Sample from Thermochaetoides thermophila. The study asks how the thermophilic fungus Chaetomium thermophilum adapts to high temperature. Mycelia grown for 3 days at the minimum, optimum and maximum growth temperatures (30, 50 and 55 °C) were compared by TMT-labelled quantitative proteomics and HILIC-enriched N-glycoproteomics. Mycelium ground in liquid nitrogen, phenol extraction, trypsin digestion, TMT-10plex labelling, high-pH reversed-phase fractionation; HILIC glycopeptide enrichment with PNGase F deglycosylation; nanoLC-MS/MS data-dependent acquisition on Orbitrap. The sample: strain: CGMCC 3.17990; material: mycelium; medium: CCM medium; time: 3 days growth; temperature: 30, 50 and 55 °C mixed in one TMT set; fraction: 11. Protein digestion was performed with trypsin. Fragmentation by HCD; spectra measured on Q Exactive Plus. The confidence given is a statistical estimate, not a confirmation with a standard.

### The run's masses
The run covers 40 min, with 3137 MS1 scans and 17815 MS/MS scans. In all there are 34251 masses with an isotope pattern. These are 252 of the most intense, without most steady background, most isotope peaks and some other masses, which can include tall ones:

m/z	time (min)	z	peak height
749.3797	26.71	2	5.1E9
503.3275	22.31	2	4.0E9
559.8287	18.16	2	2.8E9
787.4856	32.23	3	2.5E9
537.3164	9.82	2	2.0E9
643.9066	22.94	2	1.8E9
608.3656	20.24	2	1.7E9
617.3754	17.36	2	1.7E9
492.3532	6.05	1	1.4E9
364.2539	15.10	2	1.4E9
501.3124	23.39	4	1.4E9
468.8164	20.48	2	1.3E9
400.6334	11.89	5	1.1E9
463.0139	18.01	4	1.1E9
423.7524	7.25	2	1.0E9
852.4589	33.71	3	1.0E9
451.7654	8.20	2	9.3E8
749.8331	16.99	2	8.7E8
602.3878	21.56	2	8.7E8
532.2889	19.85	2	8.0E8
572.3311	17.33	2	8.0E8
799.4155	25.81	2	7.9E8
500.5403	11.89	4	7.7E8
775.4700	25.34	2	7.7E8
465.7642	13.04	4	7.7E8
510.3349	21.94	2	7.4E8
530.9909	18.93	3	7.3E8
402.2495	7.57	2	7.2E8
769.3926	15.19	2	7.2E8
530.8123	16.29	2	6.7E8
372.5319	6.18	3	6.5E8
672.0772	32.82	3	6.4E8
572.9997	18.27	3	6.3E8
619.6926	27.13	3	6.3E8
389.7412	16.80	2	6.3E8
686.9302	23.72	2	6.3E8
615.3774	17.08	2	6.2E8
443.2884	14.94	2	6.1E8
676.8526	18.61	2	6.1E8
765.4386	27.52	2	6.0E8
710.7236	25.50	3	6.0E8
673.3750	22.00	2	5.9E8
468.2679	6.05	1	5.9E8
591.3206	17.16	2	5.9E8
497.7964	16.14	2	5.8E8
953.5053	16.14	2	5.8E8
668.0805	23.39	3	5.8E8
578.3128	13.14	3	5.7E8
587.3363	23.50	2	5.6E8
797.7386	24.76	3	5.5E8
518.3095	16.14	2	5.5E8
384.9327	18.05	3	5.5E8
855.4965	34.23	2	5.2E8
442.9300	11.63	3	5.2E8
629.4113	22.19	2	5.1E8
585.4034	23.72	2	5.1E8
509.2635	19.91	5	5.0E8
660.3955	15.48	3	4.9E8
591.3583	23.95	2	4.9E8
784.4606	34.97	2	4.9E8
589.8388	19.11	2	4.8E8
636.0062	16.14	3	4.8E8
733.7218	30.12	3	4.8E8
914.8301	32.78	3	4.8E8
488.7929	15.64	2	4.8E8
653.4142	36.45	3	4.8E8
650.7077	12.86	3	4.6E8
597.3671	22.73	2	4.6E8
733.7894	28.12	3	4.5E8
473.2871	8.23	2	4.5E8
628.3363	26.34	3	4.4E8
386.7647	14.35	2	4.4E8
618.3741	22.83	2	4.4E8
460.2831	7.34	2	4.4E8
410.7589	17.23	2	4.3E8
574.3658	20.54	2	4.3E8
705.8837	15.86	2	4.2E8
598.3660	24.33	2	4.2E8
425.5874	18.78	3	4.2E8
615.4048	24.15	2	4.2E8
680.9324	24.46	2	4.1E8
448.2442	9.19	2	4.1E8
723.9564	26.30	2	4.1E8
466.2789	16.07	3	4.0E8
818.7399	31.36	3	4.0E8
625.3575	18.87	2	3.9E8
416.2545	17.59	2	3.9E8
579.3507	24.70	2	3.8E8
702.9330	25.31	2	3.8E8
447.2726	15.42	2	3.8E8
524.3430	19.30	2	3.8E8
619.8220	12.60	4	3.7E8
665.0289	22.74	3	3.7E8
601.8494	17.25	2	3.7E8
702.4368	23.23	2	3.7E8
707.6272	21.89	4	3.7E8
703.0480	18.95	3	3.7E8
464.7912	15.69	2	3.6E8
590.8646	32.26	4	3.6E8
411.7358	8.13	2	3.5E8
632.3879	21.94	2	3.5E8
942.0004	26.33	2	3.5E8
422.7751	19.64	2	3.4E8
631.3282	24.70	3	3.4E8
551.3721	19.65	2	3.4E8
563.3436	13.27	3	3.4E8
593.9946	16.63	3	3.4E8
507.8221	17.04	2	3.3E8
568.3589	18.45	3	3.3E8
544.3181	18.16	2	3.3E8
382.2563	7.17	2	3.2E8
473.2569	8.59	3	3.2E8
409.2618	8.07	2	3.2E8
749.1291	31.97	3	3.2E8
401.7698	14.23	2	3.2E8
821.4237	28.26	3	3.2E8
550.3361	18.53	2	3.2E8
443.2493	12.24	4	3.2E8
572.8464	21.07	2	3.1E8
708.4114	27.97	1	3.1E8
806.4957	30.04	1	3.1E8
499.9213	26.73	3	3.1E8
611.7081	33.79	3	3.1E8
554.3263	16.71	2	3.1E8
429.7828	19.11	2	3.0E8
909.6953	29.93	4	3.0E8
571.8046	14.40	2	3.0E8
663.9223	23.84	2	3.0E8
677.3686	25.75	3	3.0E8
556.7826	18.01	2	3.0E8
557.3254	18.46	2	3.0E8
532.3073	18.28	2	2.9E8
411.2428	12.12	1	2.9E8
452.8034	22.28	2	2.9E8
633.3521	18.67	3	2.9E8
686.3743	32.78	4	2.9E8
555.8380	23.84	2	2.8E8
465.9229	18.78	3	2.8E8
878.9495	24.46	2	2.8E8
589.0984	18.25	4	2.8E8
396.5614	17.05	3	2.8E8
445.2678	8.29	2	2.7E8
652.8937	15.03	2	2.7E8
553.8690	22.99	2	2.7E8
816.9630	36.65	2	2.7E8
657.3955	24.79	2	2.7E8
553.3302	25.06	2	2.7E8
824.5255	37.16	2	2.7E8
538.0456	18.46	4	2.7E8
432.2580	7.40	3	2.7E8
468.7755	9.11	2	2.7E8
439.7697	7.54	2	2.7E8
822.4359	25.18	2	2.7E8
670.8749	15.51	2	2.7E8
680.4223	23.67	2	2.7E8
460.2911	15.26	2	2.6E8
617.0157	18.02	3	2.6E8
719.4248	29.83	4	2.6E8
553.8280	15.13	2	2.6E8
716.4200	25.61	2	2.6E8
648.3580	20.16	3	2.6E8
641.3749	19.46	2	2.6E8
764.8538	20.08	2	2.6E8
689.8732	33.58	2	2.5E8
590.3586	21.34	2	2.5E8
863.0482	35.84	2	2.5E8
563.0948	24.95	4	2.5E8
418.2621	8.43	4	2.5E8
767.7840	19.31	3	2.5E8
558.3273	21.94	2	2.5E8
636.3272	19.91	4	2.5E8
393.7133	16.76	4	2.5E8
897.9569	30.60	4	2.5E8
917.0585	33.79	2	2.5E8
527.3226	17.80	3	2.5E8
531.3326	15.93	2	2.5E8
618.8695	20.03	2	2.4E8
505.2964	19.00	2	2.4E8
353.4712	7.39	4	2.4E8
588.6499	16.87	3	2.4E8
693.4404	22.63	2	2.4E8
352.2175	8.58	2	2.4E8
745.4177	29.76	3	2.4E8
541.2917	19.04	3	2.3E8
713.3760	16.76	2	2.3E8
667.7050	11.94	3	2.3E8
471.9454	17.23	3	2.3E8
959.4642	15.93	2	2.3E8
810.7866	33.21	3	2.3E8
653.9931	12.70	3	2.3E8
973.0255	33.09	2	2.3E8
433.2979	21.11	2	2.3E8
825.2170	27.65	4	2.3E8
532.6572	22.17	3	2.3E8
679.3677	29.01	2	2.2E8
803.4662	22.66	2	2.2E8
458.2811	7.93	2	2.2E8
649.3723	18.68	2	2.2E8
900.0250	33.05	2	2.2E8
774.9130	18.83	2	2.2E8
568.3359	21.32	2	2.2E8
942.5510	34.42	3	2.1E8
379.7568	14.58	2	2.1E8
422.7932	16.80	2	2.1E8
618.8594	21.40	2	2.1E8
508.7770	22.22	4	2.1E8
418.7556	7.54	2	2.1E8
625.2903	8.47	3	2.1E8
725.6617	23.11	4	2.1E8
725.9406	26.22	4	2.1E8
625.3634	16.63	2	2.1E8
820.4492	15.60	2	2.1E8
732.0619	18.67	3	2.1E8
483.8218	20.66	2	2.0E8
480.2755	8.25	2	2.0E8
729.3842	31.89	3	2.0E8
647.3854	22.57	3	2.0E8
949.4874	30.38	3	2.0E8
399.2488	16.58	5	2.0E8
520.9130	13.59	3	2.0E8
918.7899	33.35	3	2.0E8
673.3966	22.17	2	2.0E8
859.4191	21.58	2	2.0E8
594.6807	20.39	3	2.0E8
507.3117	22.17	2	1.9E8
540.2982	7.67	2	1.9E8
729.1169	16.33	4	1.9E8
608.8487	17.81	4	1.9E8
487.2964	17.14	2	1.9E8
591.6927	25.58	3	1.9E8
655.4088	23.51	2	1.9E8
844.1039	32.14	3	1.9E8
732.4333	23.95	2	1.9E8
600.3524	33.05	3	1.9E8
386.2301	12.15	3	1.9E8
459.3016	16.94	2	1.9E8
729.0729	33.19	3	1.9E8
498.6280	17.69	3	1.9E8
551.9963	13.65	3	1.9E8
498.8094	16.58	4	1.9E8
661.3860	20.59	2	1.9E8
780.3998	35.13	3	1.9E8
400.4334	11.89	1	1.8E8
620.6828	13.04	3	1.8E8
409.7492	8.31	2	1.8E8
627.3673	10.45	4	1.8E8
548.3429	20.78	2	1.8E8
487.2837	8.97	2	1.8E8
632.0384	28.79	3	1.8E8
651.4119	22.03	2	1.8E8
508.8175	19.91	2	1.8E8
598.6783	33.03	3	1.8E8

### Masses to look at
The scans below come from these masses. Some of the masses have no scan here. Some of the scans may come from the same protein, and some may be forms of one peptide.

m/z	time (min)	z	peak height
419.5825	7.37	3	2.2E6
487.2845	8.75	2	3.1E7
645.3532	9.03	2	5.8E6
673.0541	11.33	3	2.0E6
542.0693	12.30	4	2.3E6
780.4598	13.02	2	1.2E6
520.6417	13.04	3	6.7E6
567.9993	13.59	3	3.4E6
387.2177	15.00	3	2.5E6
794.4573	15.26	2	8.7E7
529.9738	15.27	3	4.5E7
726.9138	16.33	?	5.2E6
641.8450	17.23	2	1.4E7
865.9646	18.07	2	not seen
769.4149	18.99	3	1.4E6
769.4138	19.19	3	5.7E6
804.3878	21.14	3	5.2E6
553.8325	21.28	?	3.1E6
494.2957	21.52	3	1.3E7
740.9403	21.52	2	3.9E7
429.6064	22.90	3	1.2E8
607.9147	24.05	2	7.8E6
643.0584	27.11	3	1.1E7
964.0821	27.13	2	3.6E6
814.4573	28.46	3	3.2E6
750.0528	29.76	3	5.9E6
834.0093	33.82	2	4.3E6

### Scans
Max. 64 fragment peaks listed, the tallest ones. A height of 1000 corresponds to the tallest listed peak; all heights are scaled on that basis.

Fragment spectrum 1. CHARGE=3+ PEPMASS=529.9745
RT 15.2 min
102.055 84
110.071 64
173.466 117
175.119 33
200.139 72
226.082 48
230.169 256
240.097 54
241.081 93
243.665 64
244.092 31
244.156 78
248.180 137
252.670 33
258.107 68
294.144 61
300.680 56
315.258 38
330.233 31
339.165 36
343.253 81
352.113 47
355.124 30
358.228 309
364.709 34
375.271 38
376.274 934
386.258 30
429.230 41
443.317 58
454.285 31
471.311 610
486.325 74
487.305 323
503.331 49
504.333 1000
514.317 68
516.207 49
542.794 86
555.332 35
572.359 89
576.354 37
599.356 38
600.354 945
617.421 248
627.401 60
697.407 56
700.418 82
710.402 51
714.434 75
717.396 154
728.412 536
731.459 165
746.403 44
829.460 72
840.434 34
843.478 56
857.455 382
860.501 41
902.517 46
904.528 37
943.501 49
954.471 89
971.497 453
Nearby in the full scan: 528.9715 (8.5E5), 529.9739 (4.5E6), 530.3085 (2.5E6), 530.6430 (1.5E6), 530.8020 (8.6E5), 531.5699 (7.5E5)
Ions assigned: 376.274 is y1 +K[+229.1629]; 504.333 is y2 +Q; 252.670 is y2++; 617.421 is y3 +L; 731.459 is y4 +N; 860.501 is y5 +E; 358.228 is b1 +[+229.1629]-Q; 471.311 is b2 +L; 600.354 is b3 +E; 728.412 is b4 +Q; 857.455 is b5 +E; 971.497 is b6 +N; 486.325 is y2-H2O; 487.305 is y2-NH3; 244.156 is y2-NH3++; 714.434 is y4-NH3; 843.478 is y5-NH3; 454.285 is b2-NH3; 710.402 is b4-H2O; 840.434 is b5-NH3; 954.471 is b6-NH3; 330.233 is a1; 443.317 is a2; 572.359 is a3; 700.418 is a4; 829.460 is a5; 943.501 is a6; 226.082 is int(EN-H2O); 240.097 is int(EQ-H2O); 244.092 is int(EN); 258.107 is int(EQ); 102.055 is imm. E; 230.169 is intact tag
Plausible peptides:
1. [+229.1629]-QLEQENLQK[+229.1629] (firm)
Protein: Putative tropomyosin protein (CTHT_0027890, G0S7E8, Chaetomium thermophilum)

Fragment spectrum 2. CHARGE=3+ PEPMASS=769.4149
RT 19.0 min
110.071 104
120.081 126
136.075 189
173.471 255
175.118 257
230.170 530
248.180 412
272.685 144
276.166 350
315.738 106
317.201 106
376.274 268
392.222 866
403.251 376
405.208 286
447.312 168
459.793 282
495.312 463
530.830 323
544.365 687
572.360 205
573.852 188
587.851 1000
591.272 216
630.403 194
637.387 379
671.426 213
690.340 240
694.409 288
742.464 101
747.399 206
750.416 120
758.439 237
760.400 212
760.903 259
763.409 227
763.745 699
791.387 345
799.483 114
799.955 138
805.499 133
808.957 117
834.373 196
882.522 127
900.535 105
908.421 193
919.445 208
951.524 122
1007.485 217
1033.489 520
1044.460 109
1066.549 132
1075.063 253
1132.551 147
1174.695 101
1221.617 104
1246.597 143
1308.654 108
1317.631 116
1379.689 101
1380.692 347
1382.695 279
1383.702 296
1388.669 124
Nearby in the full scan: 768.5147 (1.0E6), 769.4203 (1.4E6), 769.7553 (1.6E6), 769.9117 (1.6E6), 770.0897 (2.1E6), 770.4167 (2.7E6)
Ions assigned: 175.118 is y1 +R; 276.166 is y2 +T; 405.208 is y3 +E; 591.272 is y5 +AD; 690.340 is y6 +V; 791.387 is y7 +T; 919.445 is y8 +Q; 1033.489 is y9 +N; 1132.551 is y10 +V; 1246.597 is y11 +N; 1317.631 is y12 +A; 1388.669 is y13 +A; 805.499 is b2 +[+229.1629]-K[+229.1629]W[+31.9898]; 403.251 is b2++; 459.793 is b3++ +L; 495.312 is b4++ +A; 530.830 is b5++ +A; 1174.695 is b6 +N; 587.851 is b6++; 637.387 is b7++ +V; 694.409 is b8++ +N; 758.439 is b9++ +Q; 808.957 is b10++ +T; 951.524 is b13++ +VAD; 799.955 is b10-H2O++; 763.409 is parent-H2O+++; 763.745 is parent-NH3+++; 230.170 is intact tag
Plausible peptides:
1. [+229.1629]-K[+229.1629]W[+31.9898]LAANVNQTVADETR (good)
Protein: Triosephosphate isomerase (CTHT_0025650, G0S613, Chaetomium thermophilum)

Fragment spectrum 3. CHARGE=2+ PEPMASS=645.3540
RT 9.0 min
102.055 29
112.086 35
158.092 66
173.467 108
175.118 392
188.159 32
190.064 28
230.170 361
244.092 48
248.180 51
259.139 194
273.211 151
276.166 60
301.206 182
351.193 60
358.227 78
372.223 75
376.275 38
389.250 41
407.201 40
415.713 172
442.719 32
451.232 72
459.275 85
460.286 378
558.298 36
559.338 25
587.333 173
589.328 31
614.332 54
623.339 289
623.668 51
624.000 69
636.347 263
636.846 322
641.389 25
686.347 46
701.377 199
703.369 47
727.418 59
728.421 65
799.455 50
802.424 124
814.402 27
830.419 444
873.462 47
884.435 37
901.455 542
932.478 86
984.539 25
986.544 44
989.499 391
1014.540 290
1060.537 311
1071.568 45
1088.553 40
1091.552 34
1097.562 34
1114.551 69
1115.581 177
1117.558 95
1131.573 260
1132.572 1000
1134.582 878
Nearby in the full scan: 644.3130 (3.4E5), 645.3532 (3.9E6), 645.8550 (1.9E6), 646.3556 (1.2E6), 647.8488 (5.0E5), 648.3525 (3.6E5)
Ions assigned: 175.118 is y1 +R; 276.166 is y2 +T; 389.250 is y3 +L; 460.286 is y4 +A; 589.328 is y5 +E; 703.369 is y6 +N; 932.478 is y8 +TQ; 989.499 is y9 +G; 301.206 is b1 +[+229.1629]-A; 358.227 is b2 +G; 459.275 is b3 +T; 587.333 is b4 +Q; 701.377 is b5 +N; 830.419 is b6 +E; 901.455 is b7 +A; 1014.540 is b8 +L; 1115.581 is b9 +T; 158.092 is y1-NH3; 259.139 is y2-NH3; 372.223 is y3-NH3; 686.347 is y6-NH3; 814.402 is y7-NH3; 884.435 is b7-NH3; 273.211 is a1; 559.338 is a4; 802.424 is a6; 873.462 is a7; 986.544 is a8; 636.347 is parent-H2O++; 244.092 is int(NE); 102.055 is imm. E; 112.086 is imm. R-NH3; 230.170 is intact tag; 636.846 is parent-H2O++ iso1
Plausible peptides:
1. [+229.1629]-AGTQNEALTR (firm)
Protein: Putative tropomyosin protein (CTHT_0027890, G0S7E8, Chaetomium thermophilum)

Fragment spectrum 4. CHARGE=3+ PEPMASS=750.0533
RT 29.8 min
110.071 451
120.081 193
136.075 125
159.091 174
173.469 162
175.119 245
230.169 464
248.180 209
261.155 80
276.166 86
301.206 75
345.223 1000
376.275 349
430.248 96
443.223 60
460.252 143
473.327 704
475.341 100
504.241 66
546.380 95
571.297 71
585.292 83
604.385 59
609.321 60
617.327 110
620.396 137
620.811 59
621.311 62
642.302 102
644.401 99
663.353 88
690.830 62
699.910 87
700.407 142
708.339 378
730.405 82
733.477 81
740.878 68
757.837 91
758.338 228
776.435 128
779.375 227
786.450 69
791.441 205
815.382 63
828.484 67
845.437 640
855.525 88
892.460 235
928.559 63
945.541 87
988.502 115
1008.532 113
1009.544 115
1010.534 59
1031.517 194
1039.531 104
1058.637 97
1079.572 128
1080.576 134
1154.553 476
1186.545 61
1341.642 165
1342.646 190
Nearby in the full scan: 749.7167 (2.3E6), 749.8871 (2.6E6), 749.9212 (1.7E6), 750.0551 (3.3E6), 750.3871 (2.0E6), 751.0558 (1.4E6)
Ions assigned: 376.275 is y1 +K[+229.1629]; 473.327 is y2 +P; 620.396 is y3 +F; 733.477 is y4 +L; 1008.532 is y6 +C[+57.0215]D; 1079.572 is y7 +A; 504.241 is b3 +[+229.1629]-GGC[+57.0215]; 617.327 is b4 +I; 730.405 is b5 +I; 845.437 is b6 +D; 1031.517 is b7 +W; 757.837 is b11++; 110.071 is imm. H; 120.081 is imm. F; 159.091 is imm. W; 230.169 is intact tag; 758.338 is b11++ iso1; 1009.544 is y6 iso1; 1080.576 is y7 iso1
Plausible peptides:
1. [+229.1629]-GGC[+57.0215]IIDWHAC[+57.0215]DLFPK[+229.1629] at M+1 (firm)
Protein: Adenylate kinase isoenzyme 6 homolog (CTHT_0028060, G0S7G5, Chaetomium thermophilum)

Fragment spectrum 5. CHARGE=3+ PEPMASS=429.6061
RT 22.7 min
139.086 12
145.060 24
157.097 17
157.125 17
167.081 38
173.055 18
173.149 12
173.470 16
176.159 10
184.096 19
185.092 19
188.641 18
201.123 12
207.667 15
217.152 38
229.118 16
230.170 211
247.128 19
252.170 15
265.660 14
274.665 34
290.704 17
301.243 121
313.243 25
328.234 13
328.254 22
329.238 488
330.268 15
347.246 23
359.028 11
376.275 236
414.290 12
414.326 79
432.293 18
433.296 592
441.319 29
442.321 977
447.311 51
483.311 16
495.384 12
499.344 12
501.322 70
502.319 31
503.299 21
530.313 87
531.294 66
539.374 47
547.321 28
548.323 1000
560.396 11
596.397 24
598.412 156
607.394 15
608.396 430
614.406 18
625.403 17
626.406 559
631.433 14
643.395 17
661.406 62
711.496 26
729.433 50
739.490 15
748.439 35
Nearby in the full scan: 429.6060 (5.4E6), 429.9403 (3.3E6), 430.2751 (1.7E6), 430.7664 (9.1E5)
Ions assigned: 376.275 is y1 +K[+229.1629]; 188.641 is y1++; 433.296 is y2 +G; 217.152 is y2++; 329.238 is b1 +[+229.1629]-V; 442.321 is b2 +L; 301.243 is a1; 414.326 is a2; 201.123 is int(VT); 229.118 is int(LD); 230.170 is intact tag
Plausible peptides:
1. [+229.1629]-VLDPVTGK[+229.1629] (fair)
Protein: CNH domain-containing protein (CTHT_0004950, G0RY05, Chaetomium thermophilum), if the peptide is right

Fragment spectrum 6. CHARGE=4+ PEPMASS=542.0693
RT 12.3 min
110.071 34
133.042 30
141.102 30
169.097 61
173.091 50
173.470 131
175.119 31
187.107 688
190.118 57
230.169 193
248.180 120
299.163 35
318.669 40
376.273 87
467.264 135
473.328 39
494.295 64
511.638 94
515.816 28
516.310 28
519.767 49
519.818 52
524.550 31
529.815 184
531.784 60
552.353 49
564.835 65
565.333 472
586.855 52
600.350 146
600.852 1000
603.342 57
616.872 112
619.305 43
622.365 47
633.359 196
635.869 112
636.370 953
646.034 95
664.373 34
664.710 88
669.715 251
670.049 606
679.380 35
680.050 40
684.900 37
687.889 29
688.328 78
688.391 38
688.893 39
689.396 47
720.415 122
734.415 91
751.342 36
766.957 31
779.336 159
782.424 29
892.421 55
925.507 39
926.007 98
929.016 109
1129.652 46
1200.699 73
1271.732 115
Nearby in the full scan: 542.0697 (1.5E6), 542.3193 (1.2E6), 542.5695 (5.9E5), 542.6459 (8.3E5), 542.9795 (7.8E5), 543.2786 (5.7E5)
Ions assigned: 376.273 is y1 +K[+229.1629]; 633.359 is y3 +PC[+57.0215]; 552.353 is y5++ +LK[+229.1629]; 616.872 is y6++ +E; 622.365 is y9+++ +K[+229.1629]C[+57.0215]D; 467.264 is b4++; 531.784 is b5++ +E; 766.957 is b7++ +LK[+229.1629]; 511.638 is b7+++; 133.042 is imm. C(cam); 230.169 is intact tag
Plausible peptides:
1. [+229.1629]-AK[+229.1629]C[+57.0215]DELK[+229.1629]PC[+57.0215]K[+229.1629] (good)
Protein: Zn(2)-C6 fungal-type domain-containing protein (CTHT_0050850, G0SD53, Chaetomium thermophilum)

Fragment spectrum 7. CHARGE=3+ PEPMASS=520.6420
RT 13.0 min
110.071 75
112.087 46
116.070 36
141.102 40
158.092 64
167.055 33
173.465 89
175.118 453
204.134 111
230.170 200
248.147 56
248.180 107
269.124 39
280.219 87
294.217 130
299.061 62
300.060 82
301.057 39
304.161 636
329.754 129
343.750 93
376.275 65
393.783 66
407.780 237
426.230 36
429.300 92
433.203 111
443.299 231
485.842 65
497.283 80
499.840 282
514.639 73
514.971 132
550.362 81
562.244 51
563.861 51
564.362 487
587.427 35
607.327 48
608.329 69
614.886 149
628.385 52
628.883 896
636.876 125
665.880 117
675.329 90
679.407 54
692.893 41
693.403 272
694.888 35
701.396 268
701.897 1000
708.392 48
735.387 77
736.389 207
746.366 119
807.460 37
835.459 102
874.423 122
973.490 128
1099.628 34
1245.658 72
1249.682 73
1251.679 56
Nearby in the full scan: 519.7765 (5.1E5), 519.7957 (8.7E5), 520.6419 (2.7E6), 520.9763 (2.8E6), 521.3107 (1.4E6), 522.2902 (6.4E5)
Ions assigned: 175.118 is y1 +R; 304.161 is y2 +E; 433.203 is y3 +Q[+0.9840]; 562.244 is y4 +E; 675.329 is y5 +L; 746.366 is y6 +A; 874.423 is y7 +Q; 973.490 is y8 +V; 587.427 is b1 +[+229.1629]-K[+229.1629]; 294.217 is b1++; 343.750 is b2++ +V; 407.780 is b3++ +Q; 443.299 is b4++ +A; 499.840 is b5++ +L; 564.362 is b6++ +E; 628.883 is b7++ +Q[+0.9840]; 693.403 is b8++ +E; 158.092 is y1-NH3; 514.639 is parent-H2O+++; 514.971 is parent-NH3+++; 112.087 is imm. R-NH3; 230.170 is intact tag
Plausible peptides:
1. [+229.1629]-K[+229.1629]VQALEQ[+0.9840]ER (firm)
Protein: Putative tropomyosin protein (CTHT_0027890, G0S7E8, Chaetomium thermophilum)

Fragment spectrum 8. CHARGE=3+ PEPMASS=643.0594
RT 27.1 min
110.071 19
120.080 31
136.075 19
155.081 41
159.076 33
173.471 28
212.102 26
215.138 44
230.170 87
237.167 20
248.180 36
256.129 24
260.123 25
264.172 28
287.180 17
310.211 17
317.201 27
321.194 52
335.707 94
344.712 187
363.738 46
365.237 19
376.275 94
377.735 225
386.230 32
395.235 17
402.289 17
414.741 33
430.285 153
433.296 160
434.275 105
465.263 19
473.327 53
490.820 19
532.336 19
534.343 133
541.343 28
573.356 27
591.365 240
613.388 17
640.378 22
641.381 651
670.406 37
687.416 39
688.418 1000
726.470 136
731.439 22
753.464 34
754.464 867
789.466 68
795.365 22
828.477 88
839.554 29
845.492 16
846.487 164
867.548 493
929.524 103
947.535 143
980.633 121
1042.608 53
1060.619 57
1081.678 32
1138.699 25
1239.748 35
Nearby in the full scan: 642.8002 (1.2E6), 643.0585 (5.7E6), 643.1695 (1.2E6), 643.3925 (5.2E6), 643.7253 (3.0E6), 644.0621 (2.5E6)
Ions assigned: 376.275 is y1 +K[+229.1629]; 433.296 is y2 +G; 534.343 is y3 +T; 591.365 is y4 +G; 688.418 is y5 +P; 344.712 is y5++; 789.466 is y6 +T; 395.235 is y6++; 846.487 is y7 +G; 947.535 is y8 +T; 1060.619 is y9 +I; 317.201 is b1 +[+229.1629]-S; 430.285 is b2 +L; 641.381 is b4 +PN; 754.464 is b5 +I; 867.548 is b6 +I; 980.633 is b7 +I; 1081.678 is b8 +T; 1138.699 is b9 +G; 1239.748 is b10 +T; 573.356 is y4-H2O; 287.180 is y4-H2O++; 670.406 is y5-H2O; 335.707 is y5-H2O++; 386.230 is y6-H2O++; 828.477 is y7-H2O; 414.741 is y7-H2O++; 929.524 is y8-H2O; 465.263 is y8-H2O++; 1042.608 is y9-H2O; 402.289 is a2; 613.388 is a4; 726.470 is a5; 839.554 is a6; 155.081 is int(PG); 159.076 is int(TG); 212.102 is int(PN); 215.138 is int(IT); 256.129 is int(GTP); 260.123 is int(TGT); 230.170 is intact tag
Plausible peptides:
1. [+229.1629]-SLPNIIITGTPGTGK[+229.1629] (firm)
Protein: Adenylate kinase isoenzyme 6 homolog (CTHT_0028060, G0S7G5, Chaetomium thermophilum)

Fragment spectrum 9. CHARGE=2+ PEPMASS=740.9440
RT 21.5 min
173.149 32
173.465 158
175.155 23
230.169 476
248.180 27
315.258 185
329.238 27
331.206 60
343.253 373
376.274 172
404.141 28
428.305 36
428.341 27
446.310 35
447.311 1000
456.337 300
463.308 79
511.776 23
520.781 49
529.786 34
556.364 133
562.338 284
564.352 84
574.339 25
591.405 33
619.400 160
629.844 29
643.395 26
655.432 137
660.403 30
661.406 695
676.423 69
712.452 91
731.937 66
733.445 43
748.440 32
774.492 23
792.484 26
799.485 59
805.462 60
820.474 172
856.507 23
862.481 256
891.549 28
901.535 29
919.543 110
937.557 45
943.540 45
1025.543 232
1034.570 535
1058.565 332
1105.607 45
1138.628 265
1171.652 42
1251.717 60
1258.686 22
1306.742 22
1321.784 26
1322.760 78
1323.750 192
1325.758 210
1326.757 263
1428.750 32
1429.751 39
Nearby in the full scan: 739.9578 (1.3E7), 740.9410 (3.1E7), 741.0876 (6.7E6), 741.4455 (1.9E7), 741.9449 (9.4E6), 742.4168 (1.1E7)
Ions assigned: 376.274 is y1 +K[+229.1629]; 447.311 is y2 +A; 562.338 is y3 +N[+0.9840]; 661.406 is y4 +V; 748.440 is y5 +S; 805.462 is y6 +G; 862.481 is y7 +G; 1025.543 is y8 +Y; 1138.628 is y9 +L; 343.253 is b1 +[+229.1629]-I; 456.337 is b2 +L; 619.400 is b3 +Y; 676.423 is b4 +G; 733.445 is b5 +G; 820.474 is b6 +S; 919.543 is b7 +V; 1034.570 is b8 +N[+0.9840]; 1105.607 is b9 +A; 643.395 is y4-H2O; 901.535 is b7-H2O; 315.258 is a1; 428.341 is a2; 591.405 is a3; 792.484 is a6; 891.549 is a7; 731.937 is parent-H2O++; 230.169 is intact tag
Plausible peptides:
1. [+229.1629]-ILYGGSVN[+0.9840]AK[+229.1629] (firm)
Protein: Triosephosphate isomerase (CTHT_0025650, G0S613, Chaetomium thermophilum)

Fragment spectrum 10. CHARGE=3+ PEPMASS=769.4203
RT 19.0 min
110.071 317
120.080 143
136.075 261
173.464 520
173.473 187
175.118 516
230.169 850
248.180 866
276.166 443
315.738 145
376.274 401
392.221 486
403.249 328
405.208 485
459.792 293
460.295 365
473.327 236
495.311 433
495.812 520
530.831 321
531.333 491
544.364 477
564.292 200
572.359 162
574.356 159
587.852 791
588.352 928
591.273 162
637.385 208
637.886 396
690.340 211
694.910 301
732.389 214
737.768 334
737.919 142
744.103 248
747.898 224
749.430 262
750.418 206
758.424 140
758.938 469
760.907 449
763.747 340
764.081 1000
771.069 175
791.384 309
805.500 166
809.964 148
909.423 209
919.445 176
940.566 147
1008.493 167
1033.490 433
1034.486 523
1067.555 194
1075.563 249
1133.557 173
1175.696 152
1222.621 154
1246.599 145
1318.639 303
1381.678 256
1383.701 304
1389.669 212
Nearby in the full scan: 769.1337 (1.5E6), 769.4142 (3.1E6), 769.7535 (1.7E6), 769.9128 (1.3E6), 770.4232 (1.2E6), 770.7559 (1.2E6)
The same precursor as scan 2 and at about the same time. The peaks in common include scan 2's y2, y3, y5, y6, y7, y8, y9 and y11.
Ions assigned: 175.118 is y1 +R; 276.166 is y2 +T; 405.208 is y3 +E; 591.273 is y5 +AD; 690.340 is y6 +V; 791.384 is y7 +T; 919.445 is y8 +Q; 1033.490 is y9 +N; 1246.599 is y11 +NV; 805.500 is b2 +[+229.1629]-K[+229.1629]W[+31.9898]; 403.249 is b2++; 459.792 is b3++ +L; 495.311 is b4++ +A; 530.831 is b5++ +A; 587.852 is b6++ +N; 637.385 is b7++ +V; 749.430 is b9-H2O++; 763.747 is parent-NH3+++; 230.169 is intact tag; 495.812 is b4++ iso1; 588.352 is b6++ iso1; 1034.486 is y9 iso1
Plausible peptides:
1. [+229.1629]-K[+229.1629]W[+31.9898]LAANVNQTVADETR (good)
Protein: Triosephosphate isomerase (CTHT_0025650, G0S613, Chaetomium thermophilum)

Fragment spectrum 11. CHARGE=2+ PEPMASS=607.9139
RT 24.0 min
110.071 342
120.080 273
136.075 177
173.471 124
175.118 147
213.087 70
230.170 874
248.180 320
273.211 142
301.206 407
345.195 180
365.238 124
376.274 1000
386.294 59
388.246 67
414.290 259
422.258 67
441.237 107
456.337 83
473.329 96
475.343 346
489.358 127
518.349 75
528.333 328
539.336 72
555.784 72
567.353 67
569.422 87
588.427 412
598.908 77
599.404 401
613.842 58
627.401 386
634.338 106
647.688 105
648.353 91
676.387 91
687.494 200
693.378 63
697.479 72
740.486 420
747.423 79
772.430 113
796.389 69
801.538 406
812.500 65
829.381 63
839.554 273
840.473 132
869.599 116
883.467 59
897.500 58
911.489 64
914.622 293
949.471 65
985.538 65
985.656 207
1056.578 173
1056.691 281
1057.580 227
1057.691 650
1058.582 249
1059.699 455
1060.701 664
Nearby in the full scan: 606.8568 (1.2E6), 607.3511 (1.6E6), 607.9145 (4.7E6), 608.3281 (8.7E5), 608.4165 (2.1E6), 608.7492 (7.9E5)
Ions assigned: 376.274 is y1 +K[+229.1629]; 475.343 is y2 +V; 588.427 is y3 +L; 687.494 is y4 +V; 801.538 is y5 +N; 914.622 is y6 +L; 301.206 is b1 +[+229.1629]-A; 414.290 is b2 +L; 528.333 is b3 +N; 627.401 is b4 +V; 740.486 is b5 +L; 839.554 is b6 +V; 273.211 is a1; 386.294 is a2; 598.908 is parent-H2O++; 599.404 is parent-NH3++; 230.170 is intact tag
Plausible peptides:
1. [+229.1629]-ALNVLVK[+229.1629] (tentative)
2. [+229.1629]-ALNVIVK[+229.1629] (tentative)
Protein: Alpha-1,3-glucosyltransferase (CTHT_0057530, G0SCK2, Chaetomium thermophilum)

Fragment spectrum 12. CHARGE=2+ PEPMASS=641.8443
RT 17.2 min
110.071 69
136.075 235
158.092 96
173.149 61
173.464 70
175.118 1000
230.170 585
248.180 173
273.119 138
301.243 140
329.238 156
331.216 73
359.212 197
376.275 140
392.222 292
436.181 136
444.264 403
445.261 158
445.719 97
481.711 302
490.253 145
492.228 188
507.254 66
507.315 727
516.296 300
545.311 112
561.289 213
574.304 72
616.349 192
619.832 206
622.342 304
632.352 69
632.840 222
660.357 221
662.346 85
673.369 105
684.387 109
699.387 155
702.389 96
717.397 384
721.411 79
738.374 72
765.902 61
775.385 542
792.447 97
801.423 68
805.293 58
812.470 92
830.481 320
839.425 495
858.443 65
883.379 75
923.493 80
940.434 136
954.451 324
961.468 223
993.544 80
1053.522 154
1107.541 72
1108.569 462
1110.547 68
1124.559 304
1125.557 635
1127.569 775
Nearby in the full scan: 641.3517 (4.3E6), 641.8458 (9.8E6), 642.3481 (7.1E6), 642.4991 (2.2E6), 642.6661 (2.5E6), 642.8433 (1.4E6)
Ions assigned: 175.118 is y1 +R; 738.374 is y6; 839.425 is y7 +T; 954.451 is y8 +D; 329.238 is b1 +[+229.1629]-V; 444.264 is b2 +D; 545.311 is b3 +T; 616.349 is b4 +A; 717.397 is b5 +T; 830.481 is b6 +L; 993.544 is b7 +Y; 1108.569 is b8 +D; 158.092 is y1-NH3; 273.119 is y2-NH3; 436.181 is y3-NH3; 699.387 is b5-H2O; 812.470 is b6-H2O; 301.243 is a1; 632.840 is parent-H2O++; 136.075 is imm. Y; 230.170 is intact tag
Plausible peptides:
1. [+229.1629]-VDTATLYDR (firm)
Protein: Adenylate kinase isoenzyme 6 homolog (CTHT_0028060, G0S7G5, Chaetomium thermophilum)

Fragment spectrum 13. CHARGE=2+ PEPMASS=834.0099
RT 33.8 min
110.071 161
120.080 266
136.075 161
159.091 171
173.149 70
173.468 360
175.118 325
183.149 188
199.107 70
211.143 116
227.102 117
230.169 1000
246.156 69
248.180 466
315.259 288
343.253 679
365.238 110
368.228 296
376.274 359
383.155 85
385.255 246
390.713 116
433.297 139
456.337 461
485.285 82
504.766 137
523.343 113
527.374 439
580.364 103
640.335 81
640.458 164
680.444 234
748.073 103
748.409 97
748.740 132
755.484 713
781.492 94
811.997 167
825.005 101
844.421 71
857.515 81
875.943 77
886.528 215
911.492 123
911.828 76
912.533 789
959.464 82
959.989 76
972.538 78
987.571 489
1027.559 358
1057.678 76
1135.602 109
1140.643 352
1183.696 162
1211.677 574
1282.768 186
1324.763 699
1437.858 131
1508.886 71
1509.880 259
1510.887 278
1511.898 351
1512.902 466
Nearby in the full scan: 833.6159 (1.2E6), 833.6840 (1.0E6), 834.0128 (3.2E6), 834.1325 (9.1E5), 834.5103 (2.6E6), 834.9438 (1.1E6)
Ions assigned: 175.118 is y1 +R; 385.255 is y3 +PL; 680.444 is y6 +PVV; 781.492 is y7 +T; 912.533 is y8 +M; 1027.559 is y9 +D; 1140.643 is y10 +L; 1211.677 is y11 +A; 1324.763 is y12 +L; 343.253 is b1 +[+229.1629]-L; 456.337 is b2 +L; 527.374 is b3 +A; 640.458 is b4 +L; 755.484 is b5 +D; 886.528 is b6 +M; 987.571 is b7 +T; 1183.696 is b9 +PV; 1282.768 is b10 +V; 368.228 is y3-NH3; 315.259 is a1; 825.005 is parent-H2O++; 183.149 is int(PL-CO); 199.107 is int(TP); 211.143 is int(PL); 230.169 is intact tag
Plausible peptides:
1. [+229.1629]-LLALDMTPVVPLR (firm)
Protein: Putative phenylalanine protein (CTHT_0020200, G0S396, Chaetomium thermophilum)

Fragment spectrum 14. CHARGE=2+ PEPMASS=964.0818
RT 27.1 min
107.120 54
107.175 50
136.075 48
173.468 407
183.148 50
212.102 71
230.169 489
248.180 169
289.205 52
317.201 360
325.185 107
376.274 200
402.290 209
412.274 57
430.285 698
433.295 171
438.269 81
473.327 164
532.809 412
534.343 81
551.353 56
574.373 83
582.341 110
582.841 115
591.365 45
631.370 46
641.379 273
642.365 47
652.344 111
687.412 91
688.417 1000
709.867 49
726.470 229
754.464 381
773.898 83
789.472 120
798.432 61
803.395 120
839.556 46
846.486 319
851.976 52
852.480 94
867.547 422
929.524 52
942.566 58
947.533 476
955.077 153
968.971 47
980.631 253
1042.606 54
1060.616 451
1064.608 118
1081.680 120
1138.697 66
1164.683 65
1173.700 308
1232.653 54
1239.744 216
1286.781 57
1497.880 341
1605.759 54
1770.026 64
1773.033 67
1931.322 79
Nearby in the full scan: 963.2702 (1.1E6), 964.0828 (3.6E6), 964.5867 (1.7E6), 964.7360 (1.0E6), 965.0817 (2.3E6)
Same neutral mass as scan 8, at another charge and at about the same time. Recurring here: scan 8's y2, y3, y4, y5, y6, y7, y8 and y9.
Ions assigned: 376.274 is y1 +K[+229.1629]; 433.295 is y2 +G; 534.343 is y3 +T; 591.365 is y4 +G; 688.417 is y5 +P; 789.472 is y6 +T; 846.486 is y7 +G; 947.533 is y8 +T; 1060.616 is y9 +I; 1173.700 is y10 +I; 1286.781 is y11 +I; 1497.880 is y13 +PN; 317.201 is b1 +[+229.1629]-S; 430.285 is b2 +L; 641.379 is b4 +PN; 754.464 is b5 +I; 867.547 is b6 +I; 980.631 is b7 +I; 1081.680 is b8 +T; 1138.697 is b9 +G; 1239.744 is b10 +T; 929.524 is y8-H2O; 1042.606 is y9-H2O; 412.274 is b2-H2O; 289.205 is a1; 402.290 is a2; 726.470 is a5; 839.556 is a6; 955.077 is parent-H2O++; 212.102 is int(PN); 325.185 is int(LPN); 438.269 is int(LPNI); 551.353 is int(PNIII); 230.169 is intact tag
Plausible peptides:
1. [+229.1629]-SLPNIIITGTPGTGK[+229.1629] (firm)
Protein: Adenylate kinase isoenzyme 6 homolog (CTHT_0028060, G0S7G5, Chaetomium thermophilum)

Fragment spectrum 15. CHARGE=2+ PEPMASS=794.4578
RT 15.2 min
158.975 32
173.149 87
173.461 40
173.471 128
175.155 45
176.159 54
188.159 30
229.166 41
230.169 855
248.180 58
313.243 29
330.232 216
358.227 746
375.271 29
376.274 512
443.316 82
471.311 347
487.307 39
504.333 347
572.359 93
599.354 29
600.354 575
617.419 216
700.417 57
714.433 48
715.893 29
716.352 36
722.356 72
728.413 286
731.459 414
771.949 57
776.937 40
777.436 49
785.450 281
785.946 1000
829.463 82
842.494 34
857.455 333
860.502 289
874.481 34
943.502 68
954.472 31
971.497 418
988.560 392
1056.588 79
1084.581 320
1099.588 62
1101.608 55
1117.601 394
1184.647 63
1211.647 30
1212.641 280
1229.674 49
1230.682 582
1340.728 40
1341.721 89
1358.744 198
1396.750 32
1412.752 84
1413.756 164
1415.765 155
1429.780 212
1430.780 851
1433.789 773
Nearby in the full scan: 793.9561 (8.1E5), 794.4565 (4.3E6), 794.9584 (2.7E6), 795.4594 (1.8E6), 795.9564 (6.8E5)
The same neutral mass as scan 1, in a different charge state and at about the same time. Shared peaks include that scan's b4, b5, b6, y1, y2, y3, y4 and y5.
Ions assigned: 376.274 is y1 +K[+229.1629]; 504.333 is y2 +Q; 617.419 is y3 +L; 731.459 is y4 +N; 860.502 is y5 +E; 988.560 is y6 +Q; 1117.601 is y7 +E; 1230.682 is y8 +L; 358.227 is b1 +[+229.1629]-Q; 471.311 is b2 +L; 600.354 is b3 +E; 728.413 is b4 +Q; 857.455 is b5 +E; 971.497 is b6 +N; 1084.581 is b7 +L; 1212.641 is b8 +Q; 487.307 is y2-NH3; 714.433 is y4-NH3; 842.494 is y5-H2O; 1099.588 is y7-H2O; 954.472 is b6-NH3; 330.232 is a1; 443.316 is a2; 572.359 is a3; 700.417 is a4; 829.463 is a5; 943.502 is a6; 1056.588 is a7; 1184.647 is a8; 785.450 is parent-H2O++; 785.946 is parent-NH3++; 230.169 is intact tag
Plausible peptides:
1. [+229.1629]-QLEQENLQK[+229.1629] (firm)
Protein: Putative tropomyosin protein (CTHT_0027890, G0S7E8, Chaetomium thermophilum)

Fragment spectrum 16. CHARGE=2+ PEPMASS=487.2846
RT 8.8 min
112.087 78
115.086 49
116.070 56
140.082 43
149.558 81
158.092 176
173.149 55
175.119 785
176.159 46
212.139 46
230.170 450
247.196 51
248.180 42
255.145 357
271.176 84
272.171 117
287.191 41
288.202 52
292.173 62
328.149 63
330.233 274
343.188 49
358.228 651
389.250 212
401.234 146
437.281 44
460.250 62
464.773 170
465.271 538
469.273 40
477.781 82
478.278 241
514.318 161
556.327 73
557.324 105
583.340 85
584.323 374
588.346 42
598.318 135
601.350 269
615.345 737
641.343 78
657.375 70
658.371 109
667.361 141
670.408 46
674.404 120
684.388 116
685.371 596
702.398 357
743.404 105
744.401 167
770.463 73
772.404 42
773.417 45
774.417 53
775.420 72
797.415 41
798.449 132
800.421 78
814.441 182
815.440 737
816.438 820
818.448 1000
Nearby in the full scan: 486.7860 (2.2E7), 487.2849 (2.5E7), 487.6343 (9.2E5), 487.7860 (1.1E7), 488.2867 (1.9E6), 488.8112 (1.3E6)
Ions assigned: 175.119 is y1 +R; 272.171 is y2 +P; 460.250 is y4 +ST; 287.191 is b1 +[+229.1629]-G; 401.234 is b2 +N; 514.318 is b3 +I; 601.350 is b4 +S; 702.398 is b5 +T; 158.092 is y1-NH3; 255.145 is y2-NH3; 583.340 is b4-H2O; 584.323 is b4-NH3; 684.388 is b5-H2O; 685.371 is b5-NH3; 674.404 is a5; 478.278 is parent-H2O++; 112.087 is imm. R-NH3; 230.170 is intact tag
Plausible peptides:
1. [+229.1629]-GNISTPR (firm)
Protein: Single-stranded DNA binding protein 12k chain-like protein (CTHT_0028860, G0S7U6, Chaetomium thermophilum)

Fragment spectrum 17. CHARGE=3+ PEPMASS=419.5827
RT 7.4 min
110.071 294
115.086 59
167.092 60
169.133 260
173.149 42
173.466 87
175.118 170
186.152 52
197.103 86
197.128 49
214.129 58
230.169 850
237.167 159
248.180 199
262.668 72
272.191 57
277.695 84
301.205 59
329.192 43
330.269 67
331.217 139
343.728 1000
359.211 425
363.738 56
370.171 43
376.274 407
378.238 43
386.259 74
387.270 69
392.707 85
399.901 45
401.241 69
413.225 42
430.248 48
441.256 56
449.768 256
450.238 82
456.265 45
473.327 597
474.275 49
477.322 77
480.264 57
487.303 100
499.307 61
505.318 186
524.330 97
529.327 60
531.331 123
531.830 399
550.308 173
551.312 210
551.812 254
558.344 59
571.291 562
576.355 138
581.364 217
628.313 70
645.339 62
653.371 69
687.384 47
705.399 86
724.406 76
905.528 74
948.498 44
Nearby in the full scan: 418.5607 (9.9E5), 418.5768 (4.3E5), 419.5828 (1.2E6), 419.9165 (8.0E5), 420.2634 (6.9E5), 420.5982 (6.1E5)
Ions assigned: 376.274 is y1 +K[+229.1629]; 473.327 is y2 +P; 237.167 is y2++; 343.728 is y4++ +GR; 401.241 is y5++ +N[+0.9840]; 449.768 is y6++ +P; 359.211 is b1 +[+229.1629]-E; 456.265 is b2 +P; 571.291 is b3 +N[+0.9840]; 628.313 is b4 +G; 392.707 is b5++ +R; 441.256 is y6-NH3++; 331.217 is a1; 230.169 is intact tag
Plausible peptides:
1. [+229.1629]-EPN[+0.9840]GRPK[+229.1629] (firm)
Protein: Putative phenylalanine protein (CTHT_0020200, G0S396, Chaetomium thermophilum)

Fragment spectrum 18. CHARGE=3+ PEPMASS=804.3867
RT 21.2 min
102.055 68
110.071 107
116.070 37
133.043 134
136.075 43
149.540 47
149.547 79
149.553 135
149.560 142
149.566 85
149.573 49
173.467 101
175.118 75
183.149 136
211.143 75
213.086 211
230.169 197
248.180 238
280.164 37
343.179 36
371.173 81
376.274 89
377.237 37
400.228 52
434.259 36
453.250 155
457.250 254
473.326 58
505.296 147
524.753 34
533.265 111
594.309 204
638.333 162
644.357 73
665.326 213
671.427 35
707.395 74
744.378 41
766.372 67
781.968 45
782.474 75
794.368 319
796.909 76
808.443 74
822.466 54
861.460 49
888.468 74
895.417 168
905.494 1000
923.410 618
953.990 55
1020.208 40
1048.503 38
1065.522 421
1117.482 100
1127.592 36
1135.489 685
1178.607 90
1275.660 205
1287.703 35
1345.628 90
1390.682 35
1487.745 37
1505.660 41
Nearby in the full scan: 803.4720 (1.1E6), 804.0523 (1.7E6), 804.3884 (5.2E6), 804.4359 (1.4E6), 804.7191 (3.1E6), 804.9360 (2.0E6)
Ions assigned: 175.118 is y1 +R; 400.228 is y3 +PQ; 457.250 is y4 +G; 594.309 is y5 +H; 707.395 is y6 +L; 808.443 is y7 +T; 905.494 is y8 +P; 453.250 is y8++; 1065.522 is y9 +C[+57.0215]; 533.265 is y9++; 1178.607 is y10 +L; 1275.660 is y11 +P; 638.333 is y11++; 1390.682 is y12 +D; 1487.745 is y13 +P; 744.378 is y13++; 377.237 is b1 +[+229.1629]-F; 434.259 is b2 +G; 505.296 is b3 +A; 665.326 is b4 +C[+57.0215]; 794.368 is b5 +E; 923.410 is b6 +E; 1135.489 is b8 +PD; 1345.628 is b10 +PL; 1505.660 is b11 +C[+57.0215]; 888.468 is y8-NH3; 1048.503 is y9-NH3; 524.753 is y9-NH3++; 1117.482 is b8-H2O; 766.372 is a5; 895.417 is a6; 183.149 is int(PL-CO); 211.143 is int(PL); 213.086 is int(PD); 371.173 is int(PLC[+57.0215]); 102.055 is imm. E; 110.071 is imm. H; 133.043 is imm. C(cam); 230.169 is intact tag
Plausible peptides:
1. [+229.1629]-FGAC[+57.0215]EEPDPLC[+57.0215]PTLHGPQR at M+1 (firm)
Protein: CNH domain-containing protein (CTHT_0004950, G0RY05, Chaetomium thermophilum)

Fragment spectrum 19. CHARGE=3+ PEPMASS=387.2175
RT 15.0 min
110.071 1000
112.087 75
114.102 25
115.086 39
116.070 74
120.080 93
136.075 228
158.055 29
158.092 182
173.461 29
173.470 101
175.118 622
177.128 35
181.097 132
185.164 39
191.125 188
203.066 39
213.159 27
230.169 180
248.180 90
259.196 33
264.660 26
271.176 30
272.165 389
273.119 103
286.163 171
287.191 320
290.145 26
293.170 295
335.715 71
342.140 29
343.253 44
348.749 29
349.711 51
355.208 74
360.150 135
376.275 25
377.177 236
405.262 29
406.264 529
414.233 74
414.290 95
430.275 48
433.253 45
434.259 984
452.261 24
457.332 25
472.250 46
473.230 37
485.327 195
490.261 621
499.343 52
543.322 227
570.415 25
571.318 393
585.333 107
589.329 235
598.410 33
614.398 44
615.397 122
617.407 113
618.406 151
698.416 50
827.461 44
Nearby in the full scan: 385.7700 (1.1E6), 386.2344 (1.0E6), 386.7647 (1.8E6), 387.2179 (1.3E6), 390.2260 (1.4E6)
Ions assigned: 175.118 is y1 +R; 290.145 is y2 +D; 377.177 is y3 +S; 490.261 is y4 +L; 589.329 is y5 +V; 287.191 is b1 +[+229.1629]-G; 434.259 is b2 +F; 571.318 is b3 +H; 286.163 is b3++; 158.092 is y1-NH3; 273.119 is y2-NH3; 360.150 is y3-NH3; 472.250 is y4-H2O; 473.230 is y4-NH3; 259.196 is a1; 406.264 is a2; 543.322 is a3; 185.164 is int(VL-CO); 203.066 is int(SD); 213.159 is int(VL); 110.071 is imm. H; 112.087 is imm. R-NH3; 120.080 is imm. F; 230.169 is intact tag
Plausible peptides:
1. [+229.1629]-GFHVLSDR (firm)
Protein: CNH domain-containing protein (CTHT_0004950, G0RY05, Chaetomium thermophilum)

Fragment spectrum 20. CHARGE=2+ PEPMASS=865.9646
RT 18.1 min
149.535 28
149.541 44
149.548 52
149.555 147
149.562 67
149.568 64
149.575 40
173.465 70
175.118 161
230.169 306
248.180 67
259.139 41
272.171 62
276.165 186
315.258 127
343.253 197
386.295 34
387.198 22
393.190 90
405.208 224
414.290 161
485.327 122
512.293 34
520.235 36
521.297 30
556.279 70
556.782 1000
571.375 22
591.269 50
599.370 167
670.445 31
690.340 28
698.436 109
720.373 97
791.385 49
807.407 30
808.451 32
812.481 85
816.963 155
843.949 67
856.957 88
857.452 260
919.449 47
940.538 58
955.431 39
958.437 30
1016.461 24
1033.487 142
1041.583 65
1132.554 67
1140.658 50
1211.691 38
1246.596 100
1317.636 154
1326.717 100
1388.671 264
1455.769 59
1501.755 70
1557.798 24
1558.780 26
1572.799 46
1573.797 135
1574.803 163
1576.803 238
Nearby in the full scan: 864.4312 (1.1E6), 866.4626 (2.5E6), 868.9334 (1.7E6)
Against scan 2, this peptide measures about 575.31 Da lighter. The peaks in common include scan 2's y6, y7, y8, y9, y10, y11, y12 and y13.
Ions assigned: 175.118 is y1 +R; 276.165 is y2 +T; 405.208 is y3 +E; 520.235 is y4 +D; 591.269 is y5 +A; 690.340 is y6 +V; 791.385 is y7 +T; 919.449 is y8 +Q; 1033.487 is y9 +N; 1132.554 is y10 +V; 1246.596 is y11 +N; 1317.636 is y12 +A; 1388.671 is y13 +A; 343.253 is b1 +[+229.1629]-L; 414.290 is b2 +A; 485.327 is b3 +A; 599.370 is b4 +N; 698.436 is b5 +V; 812.481 is b6 +N; 940.538 is b7 +Q; 1041.583 is b8 +T; 1140.658 is b9 +V; 1211.691 is b10 +A; 1326.717 is b11 +D; 1455.769 is b12 +E; 259.139 is y2-NH3; 387.198 is y3-H2O; 1016.461 is y9-NH3; 315.258 is a1; 386.295 is a2; 571.375 is a4; 670.445 is a5; 856.957 is parent-H2O++; 857.452 is parent-NH3++; 230.169 is intact tag
Plausible peptides:
1. [+229.1629]-LAANVNQTVADETR (firm)
Protein: Triosephosphate isomerase (CTHT_0025650, G0S613, Chaetomium thermophilum)

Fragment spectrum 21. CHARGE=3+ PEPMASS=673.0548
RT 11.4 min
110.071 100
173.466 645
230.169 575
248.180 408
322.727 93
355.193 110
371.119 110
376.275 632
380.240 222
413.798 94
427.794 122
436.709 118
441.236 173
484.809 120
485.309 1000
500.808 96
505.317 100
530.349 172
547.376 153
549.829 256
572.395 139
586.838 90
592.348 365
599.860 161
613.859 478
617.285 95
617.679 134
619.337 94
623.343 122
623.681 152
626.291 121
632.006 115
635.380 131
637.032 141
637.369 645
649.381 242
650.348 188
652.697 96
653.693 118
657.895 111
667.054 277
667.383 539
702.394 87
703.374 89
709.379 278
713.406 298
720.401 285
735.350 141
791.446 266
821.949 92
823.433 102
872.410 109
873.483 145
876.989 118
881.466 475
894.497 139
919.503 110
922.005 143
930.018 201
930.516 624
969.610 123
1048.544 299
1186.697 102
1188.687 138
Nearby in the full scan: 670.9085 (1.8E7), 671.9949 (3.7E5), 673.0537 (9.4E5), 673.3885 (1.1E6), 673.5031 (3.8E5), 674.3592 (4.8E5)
Ions assigned: 376.275 is y1 +K[+229.1629]; 505.317 is y2 +E; 592.348 is y3 +S; 720.401 is y4 +Q; 791.446 is y5 +A; 919.503 is y6 +Q; 1048.544 is y7 +E; 322.727 is b2++ +[+229.1629]-GK[+229.1629]; 427.794 is b4++ +PI; 969.610 is b5 +D; 485.309 is b5++; 549.829 is b6++ +E; 613.859 is b7++ +Q; 649.381 is b8++ +A; 713.406 is b9++ +Q; 702.394 is y4-H2O; 703.374 is y4-NH3; 667.054 is parent-H2O+++; 667.383 is parent-NH3+++; 230.169 is intact tag
Plausible peptides:
1. [+229.1629]-GK[+229.1629]PIDEQAQSEK[+229.1629] (firm)
Protein: CNH domain-containing protein (CTHT_0004950, G0RY05, Chaetomium thermophilum)

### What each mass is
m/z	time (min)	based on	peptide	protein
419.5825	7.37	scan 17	[+229.1629]-EPN[+0.9840]GRPK[+229.1629]	Putative phenylalanine protein (G0S396)
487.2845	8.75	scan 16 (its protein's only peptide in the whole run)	[+229.1629]-GNISTPR	Single-stranded DNA binding protein 12k chain-like protein (G0S7U6) (rests on one peptide)
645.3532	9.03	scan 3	[+229.1629]-AGTQNEALTR	Putative tropomyosin protein (G0S7E8)
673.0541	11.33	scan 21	[+229.1629]-GK[+229.1629]PIDEQAQSEK[+229.1629]	CNH domain-containing protein (G0RY05)
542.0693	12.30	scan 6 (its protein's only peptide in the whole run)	[+229.1629]-AK[+229.1629]C[+57.0215]DELK[+229.1629]PC[+57.0215]K[+229.1629]	Zn(2)-C6 fungal-type domain-containing protein (G0SD53) (rests on one peptide)
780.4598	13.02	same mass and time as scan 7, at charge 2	[+229.1629]-K[+229.1629]VQALEQ[+0.9840]ER	Putative tropomyosin protein (G0S7E8)
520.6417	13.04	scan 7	[+229.1629]-K[+229.1629]VQALEQ[+0.9840]ER	Putative tropomyosin protein (G0S7E8)
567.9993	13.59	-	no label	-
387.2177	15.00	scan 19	[+229.1629]-GFHVLSDR	CNH domain-containing protein (G0RY05)
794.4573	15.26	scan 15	[+229.1629]-QLEQENLQK[+229.1629]	Putative tropomyosin protein (G0S7E8)
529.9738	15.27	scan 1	[+229.1629]-QLEQENLQK[+229.1629]	Putative tropomyosin protein (G0S7E8)
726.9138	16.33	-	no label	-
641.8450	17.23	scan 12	[+229.1629]-VDTATLYDR	Adenylate kinase isoenzyme 6 homolog (G0S7G5)
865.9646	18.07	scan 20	[+229.1629]-LAANVNQTVADETR	Triosephosphate isomerase (G0S613)
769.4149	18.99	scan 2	[+229.1629]-K[+229.1629]W[+31.9898]LAANVNQTVADETR	Triosephosphate isomerase (G0S613)
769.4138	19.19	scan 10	[+229.1629]-K[+229.1629]W[+31.9898]LAANVNQTVADETR	Triosephosphate isomerase (G0S613)
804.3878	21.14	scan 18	[+229.1629]-FGAC[+57.0215]EEPDPLC[+57.0215]PTLHGPQR at M+1	CNH domain-containing protein (G0RY05)
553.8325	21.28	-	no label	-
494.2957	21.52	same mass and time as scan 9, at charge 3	[+229.1629]-ILYGGSVN[+0.9840]AK[+229.1629]	Triosephosphate isomerase (G0S613)
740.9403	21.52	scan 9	[+229.1629]-ILYGGSVN[+0.9840]AK[+229.1629]	Triosephosphate isomerase (G0S613)
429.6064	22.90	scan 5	[+229.1629]-VLDPVTGK[+229.1629] (uncertain)	CNH domain-containing protein (G0RY05), if the peptide is right
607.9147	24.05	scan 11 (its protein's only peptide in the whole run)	[+229.1629]-ALNVLVK[+229.1629] (I or L uncertain)	Alpha-1,3-glucosyltransferase (G0SCK2) (rests on one peptide)
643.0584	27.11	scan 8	[+229.1629]-SLPNIIITGTPGTGK[+229.1629]	Adenylate kinase isoenzyme 6 homolog (G0S7G5)
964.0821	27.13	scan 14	[+229.1629]-SLPNIIITGTPGTGK[+229.1629]	Adenylate kinase isoenzyme 6 homolog (G0S7G5)
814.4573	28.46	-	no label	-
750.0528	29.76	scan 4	[+229.1629]-GGC[+57.0215]IIDWHAC[+57.0215]DLFPK[+229.1629] at M+1	Adenylate kinase isoenzyme 6 homolog (G0S7G5)
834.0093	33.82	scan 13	[+229.1629]-LLALDMTPVVPLR	Putative phenylalanine protein (G0S396)

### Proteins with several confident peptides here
- Scans 1, 3, 7 and 15: 3 peptides of Putative tropomyosin protein (CTHT_0027890, G0S7E8, Chaetomium thermophilum). These scans cover residues 31-39, 77-86 and 122-130 of its 161 residues.
- Scans 2, 9, 10 and 20: 3 peptides of Triosephosphate isomerase (CTHT_0025650, G0S613, Chaetomium thermophilum). These scans cover residues 192-217 of its 250 residues.
- Scans 4, 8, 12 and 14: 3 peptides of Adenylate kinase isoenzyme 6 homolog (CTHT_0028060, G0S7G5, Chaetomium thermophilum). These scans cover residues 6-20, 76-90 and 101-109 of its 178 residues.
- Scans 13 and 17: 2 peptides of Putative phenylalanine protein (CTHT_0020200, G0S396, Chaetomium thermophilum). These scans cover residues 179-191 and 224-230 of its 719 residues.
- Scans 18, 19 and 21: 3 peptides of CNH domain-containing protein (CTHT_0004950, G0RY05, Chaetomium thermophilum). These scans cover residues 371-378, 557-568 and 705-723 of its 999 residues. Scan 5 may belong here too.